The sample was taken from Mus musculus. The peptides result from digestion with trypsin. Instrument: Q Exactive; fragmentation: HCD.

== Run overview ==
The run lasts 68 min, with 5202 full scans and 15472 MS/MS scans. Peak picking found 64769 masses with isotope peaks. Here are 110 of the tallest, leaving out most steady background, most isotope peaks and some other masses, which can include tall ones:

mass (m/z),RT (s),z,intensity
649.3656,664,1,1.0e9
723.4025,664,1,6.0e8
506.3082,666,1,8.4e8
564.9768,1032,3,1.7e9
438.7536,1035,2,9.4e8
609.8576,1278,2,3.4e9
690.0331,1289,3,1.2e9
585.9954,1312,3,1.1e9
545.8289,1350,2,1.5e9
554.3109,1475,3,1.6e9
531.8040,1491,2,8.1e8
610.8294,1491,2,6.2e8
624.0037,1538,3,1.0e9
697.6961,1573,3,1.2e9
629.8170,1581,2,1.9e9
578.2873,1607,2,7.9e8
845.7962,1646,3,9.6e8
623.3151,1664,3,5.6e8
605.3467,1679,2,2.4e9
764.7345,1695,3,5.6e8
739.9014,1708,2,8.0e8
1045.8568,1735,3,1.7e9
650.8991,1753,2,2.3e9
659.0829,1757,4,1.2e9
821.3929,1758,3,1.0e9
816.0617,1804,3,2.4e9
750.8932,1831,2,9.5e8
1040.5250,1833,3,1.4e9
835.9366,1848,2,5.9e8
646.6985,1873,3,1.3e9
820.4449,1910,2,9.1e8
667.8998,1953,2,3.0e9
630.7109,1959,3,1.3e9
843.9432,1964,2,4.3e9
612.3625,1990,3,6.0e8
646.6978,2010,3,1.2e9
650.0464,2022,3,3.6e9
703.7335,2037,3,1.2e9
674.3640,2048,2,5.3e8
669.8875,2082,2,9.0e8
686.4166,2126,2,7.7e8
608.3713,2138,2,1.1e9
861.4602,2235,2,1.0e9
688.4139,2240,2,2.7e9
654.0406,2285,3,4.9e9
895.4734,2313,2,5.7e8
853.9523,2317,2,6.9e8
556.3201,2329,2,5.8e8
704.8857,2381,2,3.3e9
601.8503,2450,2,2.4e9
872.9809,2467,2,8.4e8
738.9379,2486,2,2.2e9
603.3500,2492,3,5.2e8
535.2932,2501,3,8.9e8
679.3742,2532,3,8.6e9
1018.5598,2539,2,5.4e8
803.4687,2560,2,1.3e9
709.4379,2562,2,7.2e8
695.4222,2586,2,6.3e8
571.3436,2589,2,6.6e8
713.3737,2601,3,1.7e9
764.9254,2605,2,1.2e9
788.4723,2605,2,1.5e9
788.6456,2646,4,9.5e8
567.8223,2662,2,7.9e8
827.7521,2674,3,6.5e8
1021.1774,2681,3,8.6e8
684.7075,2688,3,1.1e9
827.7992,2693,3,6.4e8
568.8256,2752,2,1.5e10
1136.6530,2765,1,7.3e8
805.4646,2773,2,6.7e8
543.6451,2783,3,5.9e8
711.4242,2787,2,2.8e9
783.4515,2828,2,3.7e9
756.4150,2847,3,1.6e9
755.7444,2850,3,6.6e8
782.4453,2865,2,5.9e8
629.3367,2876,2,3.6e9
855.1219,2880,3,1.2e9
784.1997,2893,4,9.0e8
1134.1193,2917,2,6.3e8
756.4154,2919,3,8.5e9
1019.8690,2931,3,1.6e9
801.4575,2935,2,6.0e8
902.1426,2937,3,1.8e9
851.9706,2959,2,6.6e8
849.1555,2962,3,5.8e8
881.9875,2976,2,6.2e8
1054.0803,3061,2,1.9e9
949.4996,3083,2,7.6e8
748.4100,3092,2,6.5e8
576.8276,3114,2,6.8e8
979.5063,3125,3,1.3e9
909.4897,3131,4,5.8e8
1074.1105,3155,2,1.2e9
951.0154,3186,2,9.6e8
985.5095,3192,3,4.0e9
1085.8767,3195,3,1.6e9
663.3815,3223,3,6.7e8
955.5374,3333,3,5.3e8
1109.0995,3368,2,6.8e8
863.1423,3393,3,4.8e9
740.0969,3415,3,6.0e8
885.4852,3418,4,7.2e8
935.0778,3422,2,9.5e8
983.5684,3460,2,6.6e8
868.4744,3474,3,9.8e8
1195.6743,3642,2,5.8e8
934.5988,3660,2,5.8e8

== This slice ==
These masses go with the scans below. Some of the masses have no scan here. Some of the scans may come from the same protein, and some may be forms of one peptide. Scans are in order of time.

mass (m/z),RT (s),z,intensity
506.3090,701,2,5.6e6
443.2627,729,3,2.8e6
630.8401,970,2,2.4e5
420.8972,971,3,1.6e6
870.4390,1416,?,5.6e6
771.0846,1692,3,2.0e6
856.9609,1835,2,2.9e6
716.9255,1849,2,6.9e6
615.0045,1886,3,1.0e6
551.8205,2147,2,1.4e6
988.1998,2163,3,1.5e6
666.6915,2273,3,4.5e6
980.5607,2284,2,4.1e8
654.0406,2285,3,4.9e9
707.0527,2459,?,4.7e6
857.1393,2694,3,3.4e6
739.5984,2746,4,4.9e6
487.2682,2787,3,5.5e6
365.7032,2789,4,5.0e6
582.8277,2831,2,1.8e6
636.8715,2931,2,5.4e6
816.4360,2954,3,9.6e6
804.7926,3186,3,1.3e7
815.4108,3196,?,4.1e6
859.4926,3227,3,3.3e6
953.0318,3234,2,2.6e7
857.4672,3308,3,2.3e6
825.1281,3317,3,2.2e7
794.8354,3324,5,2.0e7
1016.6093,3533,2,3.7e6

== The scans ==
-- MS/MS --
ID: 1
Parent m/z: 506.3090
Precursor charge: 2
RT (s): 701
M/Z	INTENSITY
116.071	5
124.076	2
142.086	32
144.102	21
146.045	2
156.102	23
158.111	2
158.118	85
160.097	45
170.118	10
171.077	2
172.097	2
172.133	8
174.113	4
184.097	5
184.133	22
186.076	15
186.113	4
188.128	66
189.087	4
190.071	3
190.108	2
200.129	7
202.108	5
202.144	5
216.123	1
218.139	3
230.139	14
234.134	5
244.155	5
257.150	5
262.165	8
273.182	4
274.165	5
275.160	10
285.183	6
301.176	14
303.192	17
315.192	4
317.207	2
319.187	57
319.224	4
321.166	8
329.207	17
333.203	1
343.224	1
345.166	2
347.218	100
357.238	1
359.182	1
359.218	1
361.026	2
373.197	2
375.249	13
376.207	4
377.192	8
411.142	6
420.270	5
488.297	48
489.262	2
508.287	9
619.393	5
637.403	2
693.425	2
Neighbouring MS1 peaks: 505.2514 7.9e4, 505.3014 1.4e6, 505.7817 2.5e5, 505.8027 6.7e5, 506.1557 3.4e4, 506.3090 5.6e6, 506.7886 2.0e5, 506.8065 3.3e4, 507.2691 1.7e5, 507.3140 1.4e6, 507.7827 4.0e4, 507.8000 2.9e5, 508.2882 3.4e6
Hits: none found

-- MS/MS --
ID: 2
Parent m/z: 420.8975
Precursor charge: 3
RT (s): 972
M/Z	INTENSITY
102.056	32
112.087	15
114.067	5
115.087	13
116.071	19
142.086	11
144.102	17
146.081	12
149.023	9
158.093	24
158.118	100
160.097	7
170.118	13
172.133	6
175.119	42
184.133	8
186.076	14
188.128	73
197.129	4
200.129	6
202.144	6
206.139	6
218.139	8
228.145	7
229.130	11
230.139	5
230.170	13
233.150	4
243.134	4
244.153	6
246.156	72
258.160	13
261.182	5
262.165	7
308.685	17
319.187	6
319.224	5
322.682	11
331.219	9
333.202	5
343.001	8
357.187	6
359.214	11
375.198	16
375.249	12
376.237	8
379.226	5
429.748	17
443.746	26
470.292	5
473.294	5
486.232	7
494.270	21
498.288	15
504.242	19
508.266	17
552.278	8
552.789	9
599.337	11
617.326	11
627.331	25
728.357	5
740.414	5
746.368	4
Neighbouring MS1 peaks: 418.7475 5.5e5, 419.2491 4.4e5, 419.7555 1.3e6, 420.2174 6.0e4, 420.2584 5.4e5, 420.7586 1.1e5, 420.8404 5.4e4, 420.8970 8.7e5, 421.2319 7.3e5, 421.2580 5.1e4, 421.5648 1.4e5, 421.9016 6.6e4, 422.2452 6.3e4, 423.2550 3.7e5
Hits:
1. [+229.1629]-ERELEEAR - secure, 99%
Source protein: Talin 2 (Tln2, A0A1L1SQ51)
Peak assignments: 246.16 = y2+ | 175.12 = y1+ | 102.06 = imm E | 443.75 = b5++ | 627.33 = b3-NH3+ | 158.09 = y1-NH3+ | 504.24 = y4+ | 508.27 = b6++ | 375.20 = y3+ | 498.29 = b2-NH3+ | 112.09 = imm R-NH3 | 258.16 = b2++ | 230.17 = cleaved tag | 617.33 = y5+ | 229.13 = y2-NH3+ | 359.21 = b1+ | 322.68 = b3++ | 331.22 = a1+ | 228.15 = y2-H2O+ | 486.23 = y4-H2O+ | 357.19 = y3-H2O+ | 379.23 = b4++ | 728.36 = y6-H2O+ | 740.41 = b4-NH3+ | 746.37 = y6+

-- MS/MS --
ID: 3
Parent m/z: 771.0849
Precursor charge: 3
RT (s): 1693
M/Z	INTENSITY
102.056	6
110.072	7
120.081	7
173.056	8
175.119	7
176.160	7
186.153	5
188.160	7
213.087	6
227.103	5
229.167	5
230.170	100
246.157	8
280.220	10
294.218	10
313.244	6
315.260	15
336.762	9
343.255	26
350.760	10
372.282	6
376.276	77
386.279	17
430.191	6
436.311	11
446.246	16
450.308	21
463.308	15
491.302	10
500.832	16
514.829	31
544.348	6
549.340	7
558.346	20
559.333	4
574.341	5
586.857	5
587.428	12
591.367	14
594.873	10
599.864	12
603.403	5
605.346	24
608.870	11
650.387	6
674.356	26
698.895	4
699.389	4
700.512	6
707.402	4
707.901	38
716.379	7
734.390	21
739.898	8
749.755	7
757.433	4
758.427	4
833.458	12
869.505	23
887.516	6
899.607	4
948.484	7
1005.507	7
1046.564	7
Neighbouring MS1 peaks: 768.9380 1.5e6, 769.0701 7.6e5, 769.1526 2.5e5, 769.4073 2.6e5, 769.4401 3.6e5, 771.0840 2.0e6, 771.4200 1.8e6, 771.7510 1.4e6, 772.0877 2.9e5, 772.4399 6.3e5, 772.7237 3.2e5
Hits:
1. [+229.1629]-K[+229.1629]LAQESTM[+15.9949]DVENDK[+229.1629] - secure, 99%
Source protein: Myosin-1 (Myh1, Q5SX40)
Peak assignments: 230.17 = cleaved tag | 376.28 = y1+ | 514.83 = b5++ | 605.35 = y3+ | 450.31 = b4++ | 734.39 = y4+ | 558.35 = b6++ | 386.28 = b3++ | 833.46 = y5+ | 599.86 = b7-H2O++ | 587.43 = b1+ | 608.87 = b7++ | 294.22 = b1++ | 491.30 = y2+ | 350.76 = b2++ | 739.90 = b9++ | 246.16 = y2++ | 549.34 = b6-H2O++ | 948.48 = y6+ | 749.76 = precursor-CH4SO+++ | 716.38 = y4-H2O+ | 700.51 = b2+ | 102.06 = imm E | 899.61 = b4+

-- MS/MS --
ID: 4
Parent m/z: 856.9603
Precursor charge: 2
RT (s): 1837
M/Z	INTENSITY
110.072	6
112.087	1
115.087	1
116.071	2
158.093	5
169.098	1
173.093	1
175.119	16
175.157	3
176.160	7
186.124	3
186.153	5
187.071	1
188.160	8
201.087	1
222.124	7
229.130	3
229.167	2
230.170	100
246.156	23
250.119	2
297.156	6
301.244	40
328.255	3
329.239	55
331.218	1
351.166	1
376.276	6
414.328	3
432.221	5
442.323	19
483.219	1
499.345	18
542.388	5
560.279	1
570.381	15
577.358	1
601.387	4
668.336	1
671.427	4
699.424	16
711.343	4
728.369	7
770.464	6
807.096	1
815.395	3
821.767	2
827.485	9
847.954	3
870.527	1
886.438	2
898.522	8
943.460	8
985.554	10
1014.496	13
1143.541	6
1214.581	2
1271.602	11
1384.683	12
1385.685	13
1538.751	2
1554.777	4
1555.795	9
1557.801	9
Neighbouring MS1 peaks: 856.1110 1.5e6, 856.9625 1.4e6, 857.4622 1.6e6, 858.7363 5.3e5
Hits:
1. [+229.1629]-VLGAEAGASPAQGEAR - secure, 99%
Source protein: Cytoplasmic tRNA 2-thiolation protein 2 (Ctu2, Q3U308)
Peak assignments: 230.17 = cleaved tag | 329.24 = b1+ | 301.24 = a1+ | 246.16 = y2+ | 442.32 = b2+ | 499.35 = b3+ | 175.12 = y1+ | 699.42 = b5+ | 570.38 = b4+ | 1014.50 = y11+ | 1385.69 = y15+ isotope | 1384.68 = y15+ | 1271.60 = y14+ | 985.55 = b9+ | 827.49 = b7+ | 898.52 = b8+ | 943.46 = y10+ | 728.37 = y7+ | 770.46 = b6+ | 297.16 = PAQ internal | 1143.54 = y12+ | 158.09 = y1-NH3+ | 542.39 = a4+ | 432.22 = y4+ | 671.43 = a5+ | 711.34 = y7-NH3+ | 414.33 = a2+ | 847.95 = precursor-H2O++ | 815.40 = y8+ | 229.13 = y2-NH3+ | 1214.58 = y13+ | 886.44 = y9+ | 560.28 = y5+ | 112.09 = imm R-NH3 | 870.53 = a8+ | 169.10 = PA internal | 187.07 = GE internal | 201.09 = AE internal | 483.22 = PAQGE internal | 173.09 = AE-CO internal

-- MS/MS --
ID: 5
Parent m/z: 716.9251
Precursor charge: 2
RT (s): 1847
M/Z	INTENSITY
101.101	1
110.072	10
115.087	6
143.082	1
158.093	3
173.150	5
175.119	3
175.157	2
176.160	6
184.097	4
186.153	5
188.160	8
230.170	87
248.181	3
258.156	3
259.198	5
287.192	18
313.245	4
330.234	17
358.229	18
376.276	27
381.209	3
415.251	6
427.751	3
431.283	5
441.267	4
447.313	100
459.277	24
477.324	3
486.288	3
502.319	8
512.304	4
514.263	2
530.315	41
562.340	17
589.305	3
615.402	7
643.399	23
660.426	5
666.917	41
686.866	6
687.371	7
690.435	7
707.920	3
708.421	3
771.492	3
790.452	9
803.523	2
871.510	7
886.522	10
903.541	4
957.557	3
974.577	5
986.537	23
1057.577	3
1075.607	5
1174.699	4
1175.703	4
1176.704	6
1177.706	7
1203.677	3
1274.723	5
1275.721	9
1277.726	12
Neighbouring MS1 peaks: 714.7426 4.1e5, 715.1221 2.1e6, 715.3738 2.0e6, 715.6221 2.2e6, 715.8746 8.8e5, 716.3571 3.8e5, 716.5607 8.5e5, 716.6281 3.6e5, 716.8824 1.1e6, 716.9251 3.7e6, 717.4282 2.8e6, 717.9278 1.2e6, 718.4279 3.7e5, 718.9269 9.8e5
Hits:
1. [+229.1629]-GATAIK[+100.0160]DAK[+229.1629] - probable, 90%
Source protein: Phosphoglycerate mutase 2 (Pgam2, O70250)
Peak assignments: 447.31 = y2+ | 230.17 = cleaved tag | 530.32 = b4+ | 376.28 = y1+ | 459.28 = b3+ | 986.54 = b7+ | 643.40 = b5+ | 287.19 = b1+ | 358.23 = b2+ | 562.34 = y3+ | 330.23 = a2+ | 790.45 = y4+ | 502.32 = a4+ | 871.51 = b6+ | 615.40 = a5+ | 431.28 = a3+ | 259.20 = a1+ | 974.58 = y6+ | 512.30 = b4-H2O+ | 903.54 = y5+ | 441.27 = b3-H2O+ | 708.42 = precursor-H2O++ isotope | 707.92 = precursor-H2O++ | 1057.58 = b8+

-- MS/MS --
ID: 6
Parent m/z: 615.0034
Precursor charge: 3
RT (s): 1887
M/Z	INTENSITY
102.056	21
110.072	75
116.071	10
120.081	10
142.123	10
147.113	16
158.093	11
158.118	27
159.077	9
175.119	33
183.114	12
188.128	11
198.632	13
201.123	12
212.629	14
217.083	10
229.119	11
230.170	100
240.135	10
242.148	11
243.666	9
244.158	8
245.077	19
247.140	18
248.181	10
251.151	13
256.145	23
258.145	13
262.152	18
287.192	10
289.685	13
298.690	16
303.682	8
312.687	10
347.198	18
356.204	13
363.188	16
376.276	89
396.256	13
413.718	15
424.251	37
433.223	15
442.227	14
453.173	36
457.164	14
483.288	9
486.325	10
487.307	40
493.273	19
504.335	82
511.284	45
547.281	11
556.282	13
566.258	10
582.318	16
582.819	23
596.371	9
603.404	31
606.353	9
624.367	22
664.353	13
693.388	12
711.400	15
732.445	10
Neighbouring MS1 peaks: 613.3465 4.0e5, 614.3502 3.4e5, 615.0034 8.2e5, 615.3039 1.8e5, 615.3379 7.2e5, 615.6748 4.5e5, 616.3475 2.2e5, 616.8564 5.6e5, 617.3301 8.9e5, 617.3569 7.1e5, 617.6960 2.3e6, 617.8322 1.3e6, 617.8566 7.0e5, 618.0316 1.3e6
Hits:
1. [+229.1629]-GHSLSDGLDEVQK[+229.1629] - secure, 99%
Source protein: Metaxin-2 (Mtx2, O88441)
Peak assignments: 230.17 = cleaved tag | 376.28 = y1+ | 504.34 = y2+ | 110.07 = imm H | 511.28 = b3+ | 487.31 = y2-NH3+ | 424.25 = b2+ | 603.40 = y3+ | 256.15 = b3++ | 624.37 = b4+ | 102.06 = imm E | 493.27 = b3-H2O+ | 245.08 = DE internal | 247.14 = b3-H2O++ | 347.20 = b5-H2O++ | 433.22 = b7-H2O++ | 711.40 = b5+ | 413.72 = b6++ | 442.23 = b7++ | 212.63 = b2++ | 356.20 = b5++ | 556.28 = b9++ | 396.26 = a2+ | 201.12 = SL internal | 693.39 = b5-H2O+ | 183.11 = SL-H2O internal | 547.28 = b9-H2O++ | 229.12 = LD internal | 312.69 = b4++ | 486.33 = y2-H2O+ | 287.19 = b1+ | 217.08 = DE-CO internal | 732.45 = y4+ | 483.29 = a3+ | 596.37 = a4+ | 606.35 = b4-H2O+ | 303.68 = b4-H2O++ | 244.16 = y2-NH3++

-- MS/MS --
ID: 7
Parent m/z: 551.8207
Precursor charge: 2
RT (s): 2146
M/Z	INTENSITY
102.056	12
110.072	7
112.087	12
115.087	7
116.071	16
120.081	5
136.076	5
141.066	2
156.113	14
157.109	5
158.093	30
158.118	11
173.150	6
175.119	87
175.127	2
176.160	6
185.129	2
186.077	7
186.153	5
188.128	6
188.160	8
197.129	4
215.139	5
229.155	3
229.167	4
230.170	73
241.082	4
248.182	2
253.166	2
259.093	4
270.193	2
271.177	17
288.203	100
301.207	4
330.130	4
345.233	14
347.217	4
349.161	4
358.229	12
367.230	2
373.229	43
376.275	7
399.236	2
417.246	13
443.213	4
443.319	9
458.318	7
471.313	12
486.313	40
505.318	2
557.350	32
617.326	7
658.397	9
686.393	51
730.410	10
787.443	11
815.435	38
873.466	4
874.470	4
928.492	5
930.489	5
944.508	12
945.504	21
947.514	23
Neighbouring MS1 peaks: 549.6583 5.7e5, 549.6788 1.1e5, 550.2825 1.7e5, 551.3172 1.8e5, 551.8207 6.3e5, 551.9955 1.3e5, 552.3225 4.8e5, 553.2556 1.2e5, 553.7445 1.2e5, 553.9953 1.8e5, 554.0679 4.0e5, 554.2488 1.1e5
Hits:
1. [+229.1629]-E[+14.0157]LAEELR - probable, 90%
Source protein: Kelch-like protein 41 (Klhl41, A2AUC9)
Peak assignments: 288.20 = y2+ | 175.12 = y1+ | 230.17 = cleaved tag | 686.39 = b4+ | 373.23 = b1+ | 486.31 = b2+ | 815.44 = b5+ | 557.35 = b3+ | 158.09 = y1-NH3+ | 271.18 = y2-NH3+ | 345.23 = a1+ | 417.25 = y3+ | 112.09 = imm R-NH3 | 102.06 = imm E | 787.44 = a5+ | 730.41 = y6+ | 658.40 = a4+ | 458.32 = a2+ | 617.33 = y5+ | 157.11 = y1-H2O+ | 330.13 = AEE internal | 259.09 = EE internal | 443.21 = LAEE internal | 241.08 = EE-H2O internal | 185.13 = LA internal | 399.24 = y3-H2O+ | 270.19 = y2-H2O+

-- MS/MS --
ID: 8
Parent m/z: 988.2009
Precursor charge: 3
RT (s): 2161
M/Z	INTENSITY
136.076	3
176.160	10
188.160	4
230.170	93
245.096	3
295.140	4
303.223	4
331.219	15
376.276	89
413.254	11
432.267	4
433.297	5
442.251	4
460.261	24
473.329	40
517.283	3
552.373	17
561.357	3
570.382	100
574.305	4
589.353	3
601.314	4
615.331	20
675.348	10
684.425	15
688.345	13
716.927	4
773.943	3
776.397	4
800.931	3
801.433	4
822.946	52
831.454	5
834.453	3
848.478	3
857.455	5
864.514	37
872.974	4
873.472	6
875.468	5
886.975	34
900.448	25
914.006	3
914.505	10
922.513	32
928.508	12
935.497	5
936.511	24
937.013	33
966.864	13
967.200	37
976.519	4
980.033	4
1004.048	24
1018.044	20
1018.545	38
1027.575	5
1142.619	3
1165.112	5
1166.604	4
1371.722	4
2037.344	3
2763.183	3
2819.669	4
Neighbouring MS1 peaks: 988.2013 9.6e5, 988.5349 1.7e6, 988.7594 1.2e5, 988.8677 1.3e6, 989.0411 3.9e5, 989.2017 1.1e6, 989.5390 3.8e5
Hits:
1. [+229.1629]-TEGGTTVTVK[+229.1629]D[-18.0106]DQVYPM[+15.9949]NPPK[+229.1629] - uncertain, 45%
2. [+229.1629]-TEGGTTVTVK[+229.1629]DD[-18.0106]QVYPM[+15.9949]NPPK[+229.1629] - uncertain, 45%
Positional isomers that this scan does not fully resolve.
Source protein: Myosin-1 (Myh1, Q5SX40)
Peak assignments, taking the likeliest candidate: 570.38 = y3+ | 230.17 = cleaved tag | 376.28 = y1+ | 822.95 = b12++ | 473.33 = y2+ | 1018.55 = b15++ isotope | 864.51 = y6-CH4SO+ | 967.20 = precursor-CH4SO+++ isotope | 886.98 = b13++ | 937.01 = b14++ isotope | 460.26 = b2+ | 936.51 = b14++ | 1018.04 = b15++ | 552.37 = y3-H2O+ | 331.22 = b1+ | 684.43 = y4+ | 966.86 = precursor-CH4SO+++ | 928.51 = y6+ | 675.35 = b5+ | 1027.58 = y7-CH4SO+ | 935.50 = y12-H2O++ | 875.47 = b7+ | 857.46 = b7-H2O+ | 831.45 = y5+ | 716.93 = b10++ | 432.27 = a2+ | 574.31 = b4+ | 776.40 = b6+ | 442.25 = b2-H2O+ | 303.22 = a1+ | 976.52 = b8+ | 245.10 = PM[+15.9949] internal | 517.28 = b3+ | 136.08 = imm Y

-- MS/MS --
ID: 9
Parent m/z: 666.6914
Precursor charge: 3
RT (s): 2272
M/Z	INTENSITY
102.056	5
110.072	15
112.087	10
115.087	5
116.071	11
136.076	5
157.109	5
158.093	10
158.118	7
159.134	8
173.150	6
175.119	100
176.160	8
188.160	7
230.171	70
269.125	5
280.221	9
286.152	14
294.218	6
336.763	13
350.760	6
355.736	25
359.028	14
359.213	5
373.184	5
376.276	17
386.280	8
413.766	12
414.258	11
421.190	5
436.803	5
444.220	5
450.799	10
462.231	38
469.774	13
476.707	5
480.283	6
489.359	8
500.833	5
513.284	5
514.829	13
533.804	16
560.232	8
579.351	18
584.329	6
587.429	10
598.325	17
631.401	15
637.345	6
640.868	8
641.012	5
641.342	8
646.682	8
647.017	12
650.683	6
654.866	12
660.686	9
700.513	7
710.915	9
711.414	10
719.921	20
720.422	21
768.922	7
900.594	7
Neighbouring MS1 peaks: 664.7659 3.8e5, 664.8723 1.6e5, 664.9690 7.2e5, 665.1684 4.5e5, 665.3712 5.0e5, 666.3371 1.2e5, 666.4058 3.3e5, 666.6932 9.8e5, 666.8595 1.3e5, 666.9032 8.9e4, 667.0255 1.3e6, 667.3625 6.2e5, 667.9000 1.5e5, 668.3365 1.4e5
Hits:
1. [+229.1629]-K[+229.1629]IAEQELLDASER with a calcium ion in place of two protons (+37.947 Da) (unlocalised) - probable, 90%
Source protein: Myosin-1 (Myh1, Q5SX40) (or a close relative)
Peak assignments: 175.12 = y1+ | 230.17 = cleaved tag | 462.23 = y4+ | 598.33 = b6++ | 286.15 = y2-H2O+ | 514.83 = b5++ | 654.87 = b7++ | 158.09 = y1-NH3+ | 450.80 = b4++ | 587.43 = b1+ | 711.41 = b8++ | 112.09 = imm R-NH3 | 660.69 = precursor-H2O+++ | 560.23 = y5-NH3+ | 386.28 = b3++ | 700.51 = b2+ | 900.59 = b4+ | 768.92 = b9++ | 294.22 = b1++ | 350.76 = b2++ | 373.18 = y3-H2O+ | 157.11 = y1-H2O+ | 102.06 = imm E | 476.71 = y8-H2O++ | 444.22 = y4-H2O+

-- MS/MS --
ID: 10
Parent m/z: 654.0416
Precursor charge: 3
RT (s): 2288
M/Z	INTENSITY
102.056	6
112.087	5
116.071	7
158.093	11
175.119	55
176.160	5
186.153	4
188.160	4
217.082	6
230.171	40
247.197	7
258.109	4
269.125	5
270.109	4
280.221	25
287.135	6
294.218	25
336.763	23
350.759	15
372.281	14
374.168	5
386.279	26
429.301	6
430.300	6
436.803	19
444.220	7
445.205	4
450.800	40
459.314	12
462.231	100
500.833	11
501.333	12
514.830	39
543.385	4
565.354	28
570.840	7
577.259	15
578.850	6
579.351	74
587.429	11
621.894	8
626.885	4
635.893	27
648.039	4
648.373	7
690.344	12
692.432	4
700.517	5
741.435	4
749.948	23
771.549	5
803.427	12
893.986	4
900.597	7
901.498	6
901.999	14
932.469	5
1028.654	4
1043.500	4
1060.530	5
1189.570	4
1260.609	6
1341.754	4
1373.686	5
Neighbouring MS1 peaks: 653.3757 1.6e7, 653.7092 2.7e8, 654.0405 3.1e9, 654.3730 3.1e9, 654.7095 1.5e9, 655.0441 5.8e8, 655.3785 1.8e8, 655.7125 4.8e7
Against scan 9, this peptide measures about 37.95 Da lighter. Shared peaks include that scan's b2+, b2++, b3++, b4+, b4++, b5++, y1+ and y4+. Shifted by that mass, divided by the ion's charge: scan 9's b6++ to 579.35, b7++ to 635.89, b8++ to 692.43, b9++ to 749.95.
Hits:
1. [+229.1629]-K[+229.1629]IAEQELLDASER - secure, 99%
Source protein: Myosin-1 (Myh1, Q5SX40) (or a close relative)
Peak assignments: 462.23 = y4+ | 579.35 = b6++ | 175.12 = y1+ | 230.17 = cleaved tag | 450.80 = b4++ | 514.83 = b5++ | 635.89 = b7++ | 386.28 = b3++ | 294.22 = b1++ | 749.95 = b9++ | 350.76 = b2++ | 577.26 = y5+ | 803.43 = y7+ | 690.34 = y6+ | 158.09 = y1-NH3+ | 587.43 = b1+ | 444.22 = y4-H2O+ | 900.60 = b4+ | 570.84 = b6-NH3++ | 648.37 = precursor-NH3+++ | 1260.61 = y11+ | 102.06 = imm E | 287.14 = y2-NH3+ | 217.08 = SE internal | 374.17 = y3-NH3+ | 700.52 = b2+ | 932.47 = y8+ | 1060.53 = y9+ | 112.09 = imm R-NH3 | 1373.69 = y12+ | 771.55 = b3+ | 692.43 = b8++ | 258.11 = EQ internal | 1189.57 = y10+ | 626.89 = b7-H2O++ | 648.04 = precursor-H2O+++ | 445.21 = y4-NH3+ | 1043.50 = y9-NH3+ | 1028.65 = b5+ | 741.44 = b9-NH3++

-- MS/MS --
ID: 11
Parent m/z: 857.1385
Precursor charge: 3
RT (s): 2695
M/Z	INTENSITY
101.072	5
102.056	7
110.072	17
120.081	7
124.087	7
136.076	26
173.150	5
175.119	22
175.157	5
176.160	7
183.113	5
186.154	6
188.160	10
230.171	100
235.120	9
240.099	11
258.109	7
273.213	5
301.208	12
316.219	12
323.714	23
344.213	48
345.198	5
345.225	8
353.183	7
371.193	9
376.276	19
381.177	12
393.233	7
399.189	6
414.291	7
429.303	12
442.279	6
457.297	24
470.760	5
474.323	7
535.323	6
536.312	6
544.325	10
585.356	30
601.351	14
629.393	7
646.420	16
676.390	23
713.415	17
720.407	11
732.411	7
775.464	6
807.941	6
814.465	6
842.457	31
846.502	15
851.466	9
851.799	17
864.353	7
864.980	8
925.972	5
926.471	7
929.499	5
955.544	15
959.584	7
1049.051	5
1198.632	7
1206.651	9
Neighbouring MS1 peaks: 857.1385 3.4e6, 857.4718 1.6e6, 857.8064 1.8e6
Hits:
1. [+229.1629]-NLQQEISD[-18.0106]LTEQIAEGGK[+229.1629]R - uncertain, 55%
2. [+229.1629]-NLQQEIS[-18.0106]DLTEQIAEGGK[+229.1629]R - outside chance, 20%
3. [+229.1629]-NLQQEISDLTE[-18.0106]QIAEGGK[+229.1629]R - outside chance, 5%
4. [+229.1629]-NLQQEISDLT[-18.0106]EQIAEGGK[+229.1629]R - outside chance, 5%
Positional isomers that this scan does not fully resolve.
Source protein: Myosin-1 (Myh1, Q5SX40) (or a close relative)
Peak assignments, taking the likeliest candidate: 230.17 = cleaved tag | 344.21 = b1+ | 842.46 = b5+ | 585.36 = b3+ | 457.30 = b2+ | 323.71 = y4++ | 175.12 = y1+ | 851.80 = precursor-NH3+++ isotope | 713.42 = b4+ | 646.42 = y4+ | 955.54 = b6+ | 846.50 = y6+ | 601.35 = EGGK[+229.1629] internal | 316.22 = a1+ | 429.30 = a2+ | 240.10 = AEG-H2O internal | 544.33 = y8++ | 851.47 = precursor-NH3+++ | 371.19 = QEI internal | 102.06 = imm E | 959.58 = y7+ | 258.11 = AEG internal | 629.39 = y4-NH3+ | 353.18 = QEI-H2O internal | 535.32 = y8-H2O++ | 775.46 = y5+ | 807.94 = y13++ | 814.47 = a5+ | 399.19 = SD[-18.0106]LT internal | 101.07 = imm Q

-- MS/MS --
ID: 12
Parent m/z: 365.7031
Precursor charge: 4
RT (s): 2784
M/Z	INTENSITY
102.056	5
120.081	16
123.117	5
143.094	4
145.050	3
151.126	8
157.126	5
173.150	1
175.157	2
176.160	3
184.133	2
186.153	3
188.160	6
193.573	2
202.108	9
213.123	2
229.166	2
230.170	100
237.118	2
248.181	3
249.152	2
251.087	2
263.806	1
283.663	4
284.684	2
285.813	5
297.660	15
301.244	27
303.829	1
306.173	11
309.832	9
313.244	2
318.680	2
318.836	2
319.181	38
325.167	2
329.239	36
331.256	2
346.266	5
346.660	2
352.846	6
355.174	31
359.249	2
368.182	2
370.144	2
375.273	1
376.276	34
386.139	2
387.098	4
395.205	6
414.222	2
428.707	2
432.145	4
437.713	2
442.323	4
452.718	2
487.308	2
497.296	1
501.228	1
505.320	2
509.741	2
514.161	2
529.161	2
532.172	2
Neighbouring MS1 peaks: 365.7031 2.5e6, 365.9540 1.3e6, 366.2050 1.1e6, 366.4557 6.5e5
Hits:
1. [+229.1629]-VINDFVEK[+229.1629] plus a calcium ion in place of two protons (+37.947 Da), site not determined - probable, 90%
Source protein: Alpha-1-antitrypsin 1-1 (Serpina1a, P07758) (or a close relative)
Peak assignments: 230.17 = cleaved tag | 329.24 = b1+ | 376.28 = y1+ | 301.24 = a1+ | 120.08 = imm F | 102.06 = imm E | 442.32 = b2+ | 452.72 = y5++ | 487.31 = y2-H2O+ | 509.74 = y6++ | 359.25 = y1-NH3+ | 514.16 = ND[+37.9469]FV internal | 529.16 = D[+37.9469]FVE internal | 505.32 = y2+ | 501.23 = y6-NH3++

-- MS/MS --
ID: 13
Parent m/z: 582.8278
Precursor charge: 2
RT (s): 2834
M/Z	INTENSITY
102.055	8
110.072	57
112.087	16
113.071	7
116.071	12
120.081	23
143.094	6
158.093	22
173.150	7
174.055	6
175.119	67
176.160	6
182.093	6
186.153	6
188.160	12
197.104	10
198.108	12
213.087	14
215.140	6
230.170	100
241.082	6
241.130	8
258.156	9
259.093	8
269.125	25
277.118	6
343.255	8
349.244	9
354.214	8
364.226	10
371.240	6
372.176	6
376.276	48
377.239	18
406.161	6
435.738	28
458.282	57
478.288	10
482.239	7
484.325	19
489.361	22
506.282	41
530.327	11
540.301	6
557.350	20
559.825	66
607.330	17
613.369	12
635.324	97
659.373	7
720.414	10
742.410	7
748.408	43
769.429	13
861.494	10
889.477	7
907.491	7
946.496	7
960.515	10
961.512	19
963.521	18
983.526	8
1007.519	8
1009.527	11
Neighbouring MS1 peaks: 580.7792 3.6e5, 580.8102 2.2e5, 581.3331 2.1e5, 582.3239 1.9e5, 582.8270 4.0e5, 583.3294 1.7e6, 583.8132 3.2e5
Hits:
1. [+229.1629]-FELEIER - favoured, 80%
2. [+229.1629]-FEIEIER - outside chance, 5%
3. [+229.1629]-FEELIER - outside chance, 5%
Source protein: Myosin XVIIIb (Myo18b, E9PV66)
Peak assignments, taking the likeliest candidate: 230.17 = cleaved tag | 175.12 = y1+ | 748.41 = b4+ | 506.28 = b2+ | 120.08 = imm F | 158.09 = y1-NH3+ | 377.24 = b1+ | 112.09 = imm R-NH3 | 861.49 = b5+ | 478.29 = a2+ | 720.41 = a4+ | 349.24 = a1+ | 102.06 = imm E | 659.37 = y5+ | 372.18 = ELE internal

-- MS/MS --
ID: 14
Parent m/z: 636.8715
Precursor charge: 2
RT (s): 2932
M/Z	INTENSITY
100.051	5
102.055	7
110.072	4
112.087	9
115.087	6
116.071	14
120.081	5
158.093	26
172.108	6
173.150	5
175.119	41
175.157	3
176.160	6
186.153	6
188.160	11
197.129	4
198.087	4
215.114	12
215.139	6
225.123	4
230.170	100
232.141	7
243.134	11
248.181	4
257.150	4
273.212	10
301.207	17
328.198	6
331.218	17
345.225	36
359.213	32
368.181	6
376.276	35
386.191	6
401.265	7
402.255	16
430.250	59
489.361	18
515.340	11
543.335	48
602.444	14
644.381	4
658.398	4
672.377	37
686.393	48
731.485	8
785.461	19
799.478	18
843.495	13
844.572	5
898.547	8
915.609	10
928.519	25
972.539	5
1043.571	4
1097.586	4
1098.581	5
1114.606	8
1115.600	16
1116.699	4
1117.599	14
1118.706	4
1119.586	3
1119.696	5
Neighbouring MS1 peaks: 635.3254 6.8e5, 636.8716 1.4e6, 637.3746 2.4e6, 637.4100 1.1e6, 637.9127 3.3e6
Hits:
1. [+229.1629]-AELE[+14.0157]LELGR - uncertain, 45%
2. [+229.1629]-AELELE[+14.0157]LGR - uncertain, 45%
Positional isomers that this scan does not fully resolve.
Source protein: Plectin (Plec, Q9QXS1)
Peak assignments, taking the likeliest candidate: 230.17 = cleaved tag | 430.25 = b2+ | 686.39 = b4+ | 543.34 = b3+ | 175.12 = y1+ | 345.23 = y3+ | 158.09 = y1-NH3+ | 928.52 = b6+ | 799.48 = b5+ | 301.21 = b1+ | 402.26 = a2+ | 843.50 = y7+ | 215.11 = y2-NH3+ | 515.34 = a3+ | 243.13 = EL internal | 273.21 = a1+ | 112.09 = imm R-NH3 | 232.14 = y2+ | 102.06 = imm E | 386.19 = ELE[+14.0157] internal | 368.18 = ELE[+14.0157]-H2O internal | 328.20 = y3-NH3+ | 215.14 = EL-CO internal | 972.54 = y8+ | 225.12 = EL-H2O internal | 658.40 = a4+ | 257.15 = LE[+14.0157] internal

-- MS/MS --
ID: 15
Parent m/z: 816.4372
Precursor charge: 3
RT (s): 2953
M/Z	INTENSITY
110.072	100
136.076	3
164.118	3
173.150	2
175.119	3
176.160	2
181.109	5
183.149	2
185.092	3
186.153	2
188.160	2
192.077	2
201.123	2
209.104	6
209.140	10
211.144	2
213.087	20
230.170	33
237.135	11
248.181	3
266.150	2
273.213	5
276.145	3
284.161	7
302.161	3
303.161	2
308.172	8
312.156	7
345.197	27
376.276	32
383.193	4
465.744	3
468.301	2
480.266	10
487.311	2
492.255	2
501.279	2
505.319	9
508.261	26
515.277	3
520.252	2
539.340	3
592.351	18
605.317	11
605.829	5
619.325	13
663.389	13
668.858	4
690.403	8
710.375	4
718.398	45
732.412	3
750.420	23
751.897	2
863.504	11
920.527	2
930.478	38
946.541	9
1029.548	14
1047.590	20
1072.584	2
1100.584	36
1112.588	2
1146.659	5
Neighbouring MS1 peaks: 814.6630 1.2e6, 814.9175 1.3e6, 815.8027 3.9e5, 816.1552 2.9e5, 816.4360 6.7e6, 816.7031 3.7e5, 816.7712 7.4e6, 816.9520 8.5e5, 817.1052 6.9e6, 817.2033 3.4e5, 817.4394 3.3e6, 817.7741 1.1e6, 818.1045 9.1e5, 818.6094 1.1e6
Hits:
1. [+229.1629]-DYPLPDVAHVTM[+15.9949]LSASQ[+0.9840]K[+229.1629] - secure, 99%
Source protein: Cytochrome c oxidase subunit 4 isoform 1, mitochondrial (Cox4i1, P19783)
Peak assignments: 110.07 = imm H | 718.40 = b4+ | 930.48 = b6+ | 1100.58 = b8+ | 230.17 = cleaved tag | 376.28 = y1+ | 345.20 = b1+ | 508.26 = b2+ | 750.42 = y5+ | 1047.59 = y8-CH4SO+ | 213.09 = PD internal | 592.35 = y3+ | 1029.55 = b7+ | 619.33 = b9++ | 663.39 = y4+ | 605.32 = b3+ | 237.14 = HV internal | 863.50 = y6+ | 209.14 = HV-CO internal | 480.27 = a2+ | 946.54 = y7-CH4SO+ | 505.32 = y2+ | 308.17 = VAH internal | 690.40 = a4+ | 312.16 = PDV internal | 209.10 = AH internal | 181.11 = AH-CO internal | 1146.66 = y9-CH4SO+ | 605.83 = y9++ | 668.86 = b10++ | 383.19 = PDVA internal | 710.38 = b11-H2O++ | 732.41 = y5-H2O+ | 136.08 = imm Y | 185.09 = PD-CO internal | 1072.58 = a8+ | 211.14 = PL internal | 520.25 = PDVAH internal | 201.12 = VT internal | 487.31 = y2-H2O+ | 183.15 = PL-CO internal

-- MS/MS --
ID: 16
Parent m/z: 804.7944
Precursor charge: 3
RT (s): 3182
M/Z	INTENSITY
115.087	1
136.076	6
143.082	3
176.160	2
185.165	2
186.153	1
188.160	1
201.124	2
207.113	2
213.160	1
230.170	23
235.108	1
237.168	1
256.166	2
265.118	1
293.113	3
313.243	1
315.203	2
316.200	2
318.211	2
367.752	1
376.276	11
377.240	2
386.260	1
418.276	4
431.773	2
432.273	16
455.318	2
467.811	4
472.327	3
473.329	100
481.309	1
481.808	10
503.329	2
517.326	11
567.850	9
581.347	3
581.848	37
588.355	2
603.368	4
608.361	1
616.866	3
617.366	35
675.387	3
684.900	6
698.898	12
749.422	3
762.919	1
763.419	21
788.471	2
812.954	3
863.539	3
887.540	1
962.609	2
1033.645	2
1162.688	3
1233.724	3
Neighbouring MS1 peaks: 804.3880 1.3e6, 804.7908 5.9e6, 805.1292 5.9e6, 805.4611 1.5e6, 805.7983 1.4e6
Hits:
1. [+229.1629]-FK[+229.1629]EVAEAYEVLSDPK[+229.1629] - secure, 99%
Source protein: DnaJ homolog subfamily B member 4 (Dnajb4, Q9D832)
Peak assignments: 473.33 = y2+ | 581.85 = b6++ | 617.37 = b7++ | 230.17 = cleaved tag | 763.42 = b9++ | 432.27 = b3++ | 698.90 = b8++ | 376.28 = y1+ | 517.33 = b5++ | 481.81 = b4++ | 136.08 = imm Y | 293.11 = YE internal | 1162.69 = b6+ | 812.95 = b10++ | 675.39 = y4+ | 1233.72 = b7+ | 863.54 = b3+ | 1033.65 = b5+ | 788.47 = y5+ | 962.61 = b4+ | 201.12 = LS internal | 185.17 = VL-CO internal | 588.36 = y3+ | 455.32 = y2-H2O+ | 207.11 = AY-CO internal | 377.24 = b1+ | 367.75 = b2++ | 235.11 = AY internal | 265.12 = YE-CO internal | 237.17 = y2++ | 213.16 = VL internal | 887.54 = y6+ | 608.36 = b7-H2O++

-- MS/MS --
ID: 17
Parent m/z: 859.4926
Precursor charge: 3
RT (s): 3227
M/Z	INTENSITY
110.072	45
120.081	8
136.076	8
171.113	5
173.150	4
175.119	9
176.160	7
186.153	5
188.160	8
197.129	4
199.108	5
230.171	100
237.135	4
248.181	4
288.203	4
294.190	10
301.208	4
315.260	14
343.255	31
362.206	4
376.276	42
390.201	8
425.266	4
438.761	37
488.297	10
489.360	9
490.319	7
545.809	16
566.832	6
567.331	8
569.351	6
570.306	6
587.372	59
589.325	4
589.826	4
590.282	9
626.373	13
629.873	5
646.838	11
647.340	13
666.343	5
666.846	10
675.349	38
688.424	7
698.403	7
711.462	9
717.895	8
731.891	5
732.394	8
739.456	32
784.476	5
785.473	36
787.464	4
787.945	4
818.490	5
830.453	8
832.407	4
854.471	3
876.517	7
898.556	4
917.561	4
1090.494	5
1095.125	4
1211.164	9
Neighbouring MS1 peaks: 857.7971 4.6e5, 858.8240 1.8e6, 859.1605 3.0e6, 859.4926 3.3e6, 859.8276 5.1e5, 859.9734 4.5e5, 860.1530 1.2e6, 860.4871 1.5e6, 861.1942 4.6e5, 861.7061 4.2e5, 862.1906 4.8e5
Hits:
1. [+229.1629]-IPEGIHVDSDGLITIPTPNK[+229.1629] with an M+2 precursor - secure, 99%
Source protein: Elongation factor-like GTPase 1 (Efl1, Q8C0D5)
Peak assignments: 230.17 = cleaved tag | 587.37 = y3+ | 110.07 = imm H | 376.28 = y1+ | 675.35 = b11++ | 438.76 = b6++ | 785.47 = y5+ | 739.46 = b5+ | 343.26 = b1+ | 545.81 = b8++ | 315.26 = a1+ | 647.34 = b10++ isotope | 626.37 = b4+ | 646.84 = b10++ | 294.19 = y3++ | 666.85 = b11-H2O++ isotope | 488.30 = b7++ | 711.46 = a5+ | 732.39 = b12++ isotope | 688.42 = y4+ | 876.52 = b6+ | 490.32 = y2+ | 569.35 = b3+ | 199.11 = PT internal | 171.11 = GI internal | 666.34 = b11-H2O++ | 731.89 = b12++ | 589.83 = b9++ isotope | 589.33 = b9++ | 237.14 = HV internal | 898.56 = y6+

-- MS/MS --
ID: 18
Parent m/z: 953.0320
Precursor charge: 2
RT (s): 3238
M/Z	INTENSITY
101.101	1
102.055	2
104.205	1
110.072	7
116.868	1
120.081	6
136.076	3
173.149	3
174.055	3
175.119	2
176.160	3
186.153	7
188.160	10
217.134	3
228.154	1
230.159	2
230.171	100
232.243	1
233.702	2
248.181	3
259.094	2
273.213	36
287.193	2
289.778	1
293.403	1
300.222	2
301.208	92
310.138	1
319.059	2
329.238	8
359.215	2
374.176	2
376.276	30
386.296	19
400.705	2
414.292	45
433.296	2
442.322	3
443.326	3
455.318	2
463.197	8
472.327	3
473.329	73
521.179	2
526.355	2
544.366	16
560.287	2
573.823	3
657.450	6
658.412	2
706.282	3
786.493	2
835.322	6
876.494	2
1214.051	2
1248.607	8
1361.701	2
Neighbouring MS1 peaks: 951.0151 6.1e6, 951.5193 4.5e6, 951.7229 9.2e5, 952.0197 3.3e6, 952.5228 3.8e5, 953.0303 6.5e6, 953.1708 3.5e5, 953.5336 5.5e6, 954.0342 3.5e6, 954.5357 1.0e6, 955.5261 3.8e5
Hits:
1. [+229.1629]-ALPFW[+31.9898]NEEIAPK[+229.1629] - probable, 90%
Source protein: Phosphoglycerate mutase 2 (Pgam2, O70250)
Peak assignments: 230.17 = cleaved tag | 301.21 = b1+ | 473.33 = y2+ | 414.29 = b2+ | 273.21 = a1+ | 376.28 = y1+ | 386.30 = a2+ | 544.37 = y3+ | 463.20 = PFW[+31.9898] internal | 1248.61 = b8+ | 120.08 = imm F | 657.45 = y4+ | 835.32 = PFW[+31.9898]NEE internal | 706.28 = PFW[+31.9898]NE internal | 1361.70 = b9+ | 786.49 = y5+ | 526.36 = y3-H2O+ | 455.32 = y2-H2O+ | 259.09 = EE internal | 658.41 = b4+ | 102.06 = imm E

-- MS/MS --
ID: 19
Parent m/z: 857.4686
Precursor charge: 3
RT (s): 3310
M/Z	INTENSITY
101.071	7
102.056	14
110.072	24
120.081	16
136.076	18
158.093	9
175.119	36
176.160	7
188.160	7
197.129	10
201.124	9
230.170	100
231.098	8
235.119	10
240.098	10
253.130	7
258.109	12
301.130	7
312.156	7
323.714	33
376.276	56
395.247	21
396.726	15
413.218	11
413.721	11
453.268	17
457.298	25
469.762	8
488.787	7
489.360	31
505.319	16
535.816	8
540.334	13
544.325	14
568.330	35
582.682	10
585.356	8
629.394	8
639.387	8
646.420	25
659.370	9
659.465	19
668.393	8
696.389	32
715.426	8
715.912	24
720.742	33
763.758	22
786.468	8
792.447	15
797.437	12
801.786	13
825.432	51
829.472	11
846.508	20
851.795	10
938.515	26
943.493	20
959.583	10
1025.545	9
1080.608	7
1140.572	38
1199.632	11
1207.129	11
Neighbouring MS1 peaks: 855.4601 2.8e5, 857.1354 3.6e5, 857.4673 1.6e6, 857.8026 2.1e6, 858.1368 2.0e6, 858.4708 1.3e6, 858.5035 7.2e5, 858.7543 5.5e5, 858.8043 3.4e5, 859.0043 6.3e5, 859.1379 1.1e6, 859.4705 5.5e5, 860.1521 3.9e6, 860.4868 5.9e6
Hits:
1. [+229.1629]-NLQ[-17.0265]QEISDLTEQIAEGGK[+229.1629]R - uncertain, 50%
2. [+229.1629]-NLQQ[-17.0265]EISDLTEQIAEGGK[+229.1629]R - outside chance, 20%
3. another sequence or form - outside chance, 30%
Positional isomers that this scan does not fully resolve.
Source protein: Myosin-1 (Myh1, Q5SX40) (or a close relative), if the peptide is right
Peak assignments, taking the likeliest candidate: 230.17 = cleaved tag | 825.43 = b5+ | 1140.57 = b8+ | 175.12 = y1+ | 568.33 = b3+ | 323.71 = y4++ | 696.39 = b4+ | 938.52 = b6+ | 457.30 = b2+ | 646.42 = y4+ | 715.91 = y11++ | 846.51 = y6+ | 544.33 = y8++ | 102.06 = imm E | 540.33 = a3+ | 258.11 = AEG internal | 797.44 = a5+ | 829.47 = y6-NH3+ | 240.10 = AEG-H2O internal | 851.80 = precursor-NH3+++ | 959.58 = y7+ | 1025.55 = b7+ | 158.09 = y1-NH3+ | 659.37 = y10++ | 629.39 = y4-NH3+ | 535.82 = y8-NH3++ | 668.39 = a4+ | 101.07 = imm Q

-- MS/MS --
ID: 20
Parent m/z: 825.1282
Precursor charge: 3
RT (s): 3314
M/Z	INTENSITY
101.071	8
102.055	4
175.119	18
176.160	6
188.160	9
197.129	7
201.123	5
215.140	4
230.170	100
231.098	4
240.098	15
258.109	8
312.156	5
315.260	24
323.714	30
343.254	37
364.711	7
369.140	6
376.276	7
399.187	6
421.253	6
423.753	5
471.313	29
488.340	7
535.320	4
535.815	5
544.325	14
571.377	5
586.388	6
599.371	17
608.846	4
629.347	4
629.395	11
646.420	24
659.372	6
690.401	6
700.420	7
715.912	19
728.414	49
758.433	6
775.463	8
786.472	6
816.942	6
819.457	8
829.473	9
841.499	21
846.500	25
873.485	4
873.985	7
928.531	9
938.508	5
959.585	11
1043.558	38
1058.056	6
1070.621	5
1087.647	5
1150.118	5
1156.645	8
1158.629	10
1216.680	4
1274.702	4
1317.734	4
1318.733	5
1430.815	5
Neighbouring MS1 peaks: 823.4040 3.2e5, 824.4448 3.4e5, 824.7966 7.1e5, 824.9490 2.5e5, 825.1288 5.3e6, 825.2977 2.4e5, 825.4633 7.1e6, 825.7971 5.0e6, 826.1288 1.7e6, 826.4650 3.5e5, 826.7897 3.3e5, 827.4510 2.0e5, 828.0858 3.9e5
Hits:
1. [+229.1629]-LQQEISDLTEQIAEGGK[+229.1629]R - secure, 99%
Source protein: Myosin-1 (Myh1, Q5SX40) (or a close relative)
Peak assignments: 230.17 = cleaved tag | 728.41 = b4+ | 1043.56 = b7+ | 343.25 = b1+ | 323.71 = y4++ | 471.31 = b2+ | 846.50 = y6+ | 315.26 = a1+ | 646.42 = y4+ | 841.50 = b5+ | 715.91 = y11++ | 175.12 = y1+ | 599.37 = b3+ | 240.10 = QE-H2O internal | 544.33 = y8++ | 959.59 = y7+ | 629.40 = y4-NH3+ | 829.47 = y6-NH3+ | 928.53 = b6+ | 258.11 = QE internal | 101.07 = imm Q | 775.46 = y5+ | 819.46 = precursor-NH3+++ | 1156.65 = b8+ | 197.13 = LT-H2O internal | 873.99 = y14++ isotope | 700.42 = a4+ | 659.37 = y10++ | 816.94 = y13++ | 758.43 = y5-NH3+ | 1087.65 = y8+ | 535.82 = y8-NH3++ | 571.38 = a3+ | 1430.82 = y11+ | 423.75 = y6++ | 1070.62 = y8-NH3+ | 1318.73 = y10+ isotope | 201.12 = IS internal | 1216.68 = y9+ | 873.49 = y14++ | 102.06 = imm E | 608.85 = y9++ | 535.32 = y8-H2O++ | 215.14 = LT internal | 231.10 = TE internal | 1317.73 = y10+

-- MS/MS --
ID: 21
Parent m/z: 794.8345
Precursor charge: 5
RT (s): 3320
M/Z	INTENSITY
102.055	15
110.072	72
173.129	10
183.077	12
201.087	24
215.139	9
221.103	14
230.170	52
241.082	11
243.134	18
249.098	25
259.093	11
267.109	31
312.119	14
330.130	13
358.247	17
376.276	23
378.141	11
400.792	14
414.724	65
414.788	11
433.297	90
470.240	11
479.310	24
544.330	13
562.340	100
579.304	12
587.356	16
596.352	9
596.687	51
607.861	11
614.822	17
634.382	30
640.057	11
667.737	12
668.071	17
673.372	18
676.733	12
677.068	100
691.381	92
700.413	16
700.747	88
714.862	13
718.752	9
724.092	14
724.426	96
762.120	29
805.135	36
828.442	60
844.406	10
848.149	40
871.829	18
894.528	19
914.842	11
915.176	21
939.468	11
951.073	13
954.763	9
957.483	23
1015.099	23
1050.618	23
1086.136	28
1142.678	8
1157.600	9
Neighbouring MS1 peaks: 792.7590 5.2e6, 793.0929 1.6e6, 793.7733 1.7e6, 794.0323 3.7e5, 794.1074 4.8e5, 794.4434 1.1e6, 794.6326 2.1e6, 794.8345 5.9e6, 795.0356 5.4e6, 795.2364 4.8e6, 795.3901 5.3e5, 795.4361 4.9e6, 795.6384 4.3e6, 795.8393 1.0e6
Hits:
1. [+229.1629]-K[+229.1629]QIEQEK[+229.1629]SELQAALEEAEASLEHEEGK[+229.1629] - secure, 99%
Source protein: Myosin-1 (Myh1, Q5SX40)
Peak assignments: 677.07 = b11+++ | 562.34 = y3+ | 724.43 = b13+++ | 691.38 = y4+ | 433.30 = y2+ | 700.75 = b12+++ | 110.07 = imm H | 414.72 = y5++ | 828.44 = y5+ | 230.17 = cleaved tag | 596.69 = b9+++ | 848.15 = b16+++ | 805.14 = b15+++ | 267.11 = EH internal | 634.38 = b10+++ | 762.12 = b14+++ | 1086.14 = b13++ | 249.10 = EH-H2O internal | 201.09 = EA internal | 479.31 = b4++ | 1050.62 = b12++ | 957.48 = y6+ | 1015.10 = b11++ | 376.28 = y1+ | 915.18 = b18+++ isotope | 894.53 = b9++ | 871.83 = b17+++ | 673.37 = y4-H2O+ | 243.13 = IE internal | 614.82 = y9++ | 358.25 = b2++ | 102.06 = imm E | 312.12 = EEA-H2O internal | 544.33 = y3-H2O+ | 330.13 = EEA internal | 951.07 = b10++ | 714.86 = y11++ | 183.08 = EA-H2O internal | 579.30 = y8++ | 414.79 = b3++ | 939.47 = y6-H2O+ | 914.84 = b18+++ | 259.09 = EE internal | 607.86 = b6++ | 470.24 = y6-H2O++ | 241.08 = EE-H2O internal | 1157.60 = y8+ | 215.14 = IE-CO internal | 1142.68 = b14++

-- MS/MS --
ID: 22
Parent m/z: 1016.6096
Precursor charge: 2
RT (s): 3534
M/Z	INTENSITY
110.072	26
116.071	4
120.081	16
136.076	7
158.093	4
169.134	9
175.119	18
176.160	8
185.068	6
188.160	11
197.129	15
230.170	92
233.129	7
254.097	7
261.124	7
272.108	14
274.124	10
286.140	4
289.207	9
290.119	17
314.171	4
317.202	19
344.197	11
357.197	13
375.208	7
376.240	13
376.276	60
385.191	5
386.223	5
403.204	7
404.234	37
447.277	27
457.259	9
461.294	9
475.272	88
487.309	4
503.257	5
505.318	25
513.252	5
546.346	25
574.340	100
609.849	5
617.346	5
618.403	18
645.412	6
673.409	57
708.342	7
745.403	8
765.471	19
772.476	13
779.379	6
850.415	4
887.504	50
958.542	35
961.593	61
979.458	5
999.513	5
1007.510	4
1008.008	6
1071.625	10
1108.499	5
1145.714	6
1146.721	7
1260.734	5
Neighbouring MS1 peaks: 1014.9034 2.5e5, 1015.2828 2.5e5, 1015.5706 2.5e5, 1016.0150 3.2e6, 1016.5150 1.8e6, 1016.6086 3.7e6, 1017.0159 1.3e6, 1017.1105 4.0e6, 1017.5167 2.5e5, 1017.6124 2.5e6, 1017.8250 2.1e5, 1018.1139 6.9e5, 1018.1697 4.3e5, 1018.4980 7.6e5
Hits:
1. [+229.1629]-SSAVVVDAIPVFLEK[+229.1629] - secure, 99%
Source protein: E3 ubiquitin-protein ligase TRIP12 (Trip12, G5E870)
Peak assignments: 574.34 = b4+ | 230.17 = cleaved tag | 475.27 = b3+ | 961.59 = y6+ | 376.28 = y1+ | 673.41 = b5+ | 887.50 = b7+ | 404.23 = b2+ | 958.54 = b8+ | 447.28 = a3+ | 505.32 = y2+ | 546.35 = a4+ | 317.20 = b1+ | 765.47 = y4+ | 618.40 = y3+ | 120.08 = imm F | 197.13 = PV internal | 376.24 = a2+ | 772.48 = b6+ | 344.20 = PVF internal | 1071.63 = b9+ | 457.26 = b3-H2O+ | 289.21 = a1+ | 169.13 = PV-CO internal | 1146.72 = y8+ isotope | 645.41 = a5+ | 1145.71 = y8+ | 1260.73 = y9+ | 386.22 = b2-H2O+ | 286.14 = VDA internal | 314.17 = VVD internal | 487.31 = y2-H2O+

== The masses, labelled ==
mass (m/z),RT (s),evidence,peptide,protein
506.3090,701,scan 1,not assigned,-
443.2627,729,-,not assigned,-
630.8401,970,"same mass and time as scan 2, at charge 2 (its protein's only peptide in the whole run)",[+229.1629]-ERELEEAR,Tln2 (rests on one peptide)
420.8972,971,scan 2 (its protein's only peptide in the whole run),[+229.1629]-ERELEEAR,Tln2 (rests on one peptide)
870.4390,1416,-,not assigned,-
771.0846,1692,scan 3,[+229.1629]-K[+229.1629]LAQESTM[+15.9949]DVENDK[+229.1629],Myh1
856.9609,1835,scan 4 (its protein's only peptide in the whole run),[+229.1629]-VLGAEAGASPAQGEAR,Ctu2 (rests on one peptide)
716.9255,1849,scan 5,[+229.1629]-GATAIK[+100.0160]DAK[+229.1629],Pgam2
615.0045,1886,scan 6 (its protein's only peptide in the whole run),[+229.1629]-GHSLSDGLDEVQK[+229.1629],Mtx2 (rests on one peptide)
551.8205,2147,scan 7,[+229.1629]-E[+14.0157]LAEELR,Klhl41
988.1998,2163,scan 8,[+229.1629]-TEGGTTVTVK[+229.1629]D[-18.0106]DQVYPM[+15.9949]NPPK[+229.1629] (site uncertain),Myh1
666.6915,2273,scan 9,"[+229.1629]-K[+229.1629]IAEQELLDASER and a calcium ion in place of two protons (+37.947 Da), position not fixed by the fragments",Myh1 (or a close relative)
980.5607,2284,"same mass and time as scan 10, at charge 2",[+229.1629]-K[+229.1629]IAEQELLDASER,Myh1 (or a close relative)
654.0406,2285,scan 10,[+229.1629]-K[+229.1629]IAEQELLDASER,Myh1 (or a close relative)
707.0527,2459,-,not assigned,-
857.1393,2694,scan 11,[+229.1629]-NLQQEISD[-18.0106]LTEQIAEGGK[+229.1629]R (site uncertain),Myh1 (or a close relative)
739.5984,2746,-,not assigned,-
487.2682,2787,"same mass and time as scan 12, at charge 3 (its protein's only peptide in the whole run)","[+229.1629]-VINDFVEK[+229.1629] plus a calcium ion in place of two protons (+37.947 Da), site not determined",Serpina1a (or a close relative) (rests on one peptide)
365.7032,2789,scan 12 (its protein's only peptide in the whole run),[+229.1629]-VINDFVEK[+229.1629] with a calcium ion in place of two protons (+37.947 Da); the site is not settled,Serpina1a (or a close relative) (rests on one peptide)
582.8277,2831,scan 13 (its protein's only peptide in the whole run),[+229.1629]-FELEIER (I or L uncertain),Myo18b (rests on one peptide)
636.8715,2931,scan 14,[+229.1629]-AELE[+14.0157]LELGR (site uncertain),Plec
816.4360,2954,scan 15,[+229.1629]-DYPLPDVAHVTM[+15.9949]LSASQ[+0.9840]K[+229.1629],Cox4i1
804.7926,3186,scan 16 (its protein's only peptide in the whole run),[+229.1629]-FK[+229.1629]EVAEAYEVLSDPK[+229.1629],Dnajb4 (rests on one peptide)
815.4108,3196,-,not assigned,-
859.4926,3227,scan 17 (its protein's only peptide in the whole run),[+229.1629]-IPEGIHVDSDGLITIPTPNK[+229.1629] with an M+2 precursor,Efl1 (rests on one peptide)
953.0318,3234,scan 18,[+229.1629]-ALPFW[+31.9898]NEEIAPK[+229.1629],Pgam2
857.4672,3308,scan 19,[+229.1629]-NLQ[-17.0265]QEISDLTEQIAEGGK[+229.1629]R (uncertain),"Myh1 (or a close relative), if the peptide is right"
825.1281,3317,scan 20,[+229.1629]-LQQEISDLTEQIAEGGK[+229.1629]R,Myh1 (or a close relative)
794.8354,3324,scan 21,[+229.1629]-K[+229.1629]QIEQEK[+229.1629]SELQAALEEAEASLEHEEGK[+229.1629],Myh1
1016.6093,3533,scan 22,[+229.1629]-SSAVVVDAIPVFLEK[+229.1629],Trip12

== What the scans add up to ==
- Scans 3, 8, 9, 10, 11, 20 and 21: 6 peptides of Myosin-1 (Myh1, Q5SX40). These scans cover residues 64-84, 1067-1080, 1511-1529, 1538-1564 and 1707-1719 of its 1942 residues. 3 of the peptides could also come from a close relative. Scan 19 may belong here too.
- Scans 5 and 18: 2 peptides of Phosphoglycerate mutase 2 (Pgam2, O70250). These scans cover residues 41-49 and 163-174 of its 253 residues.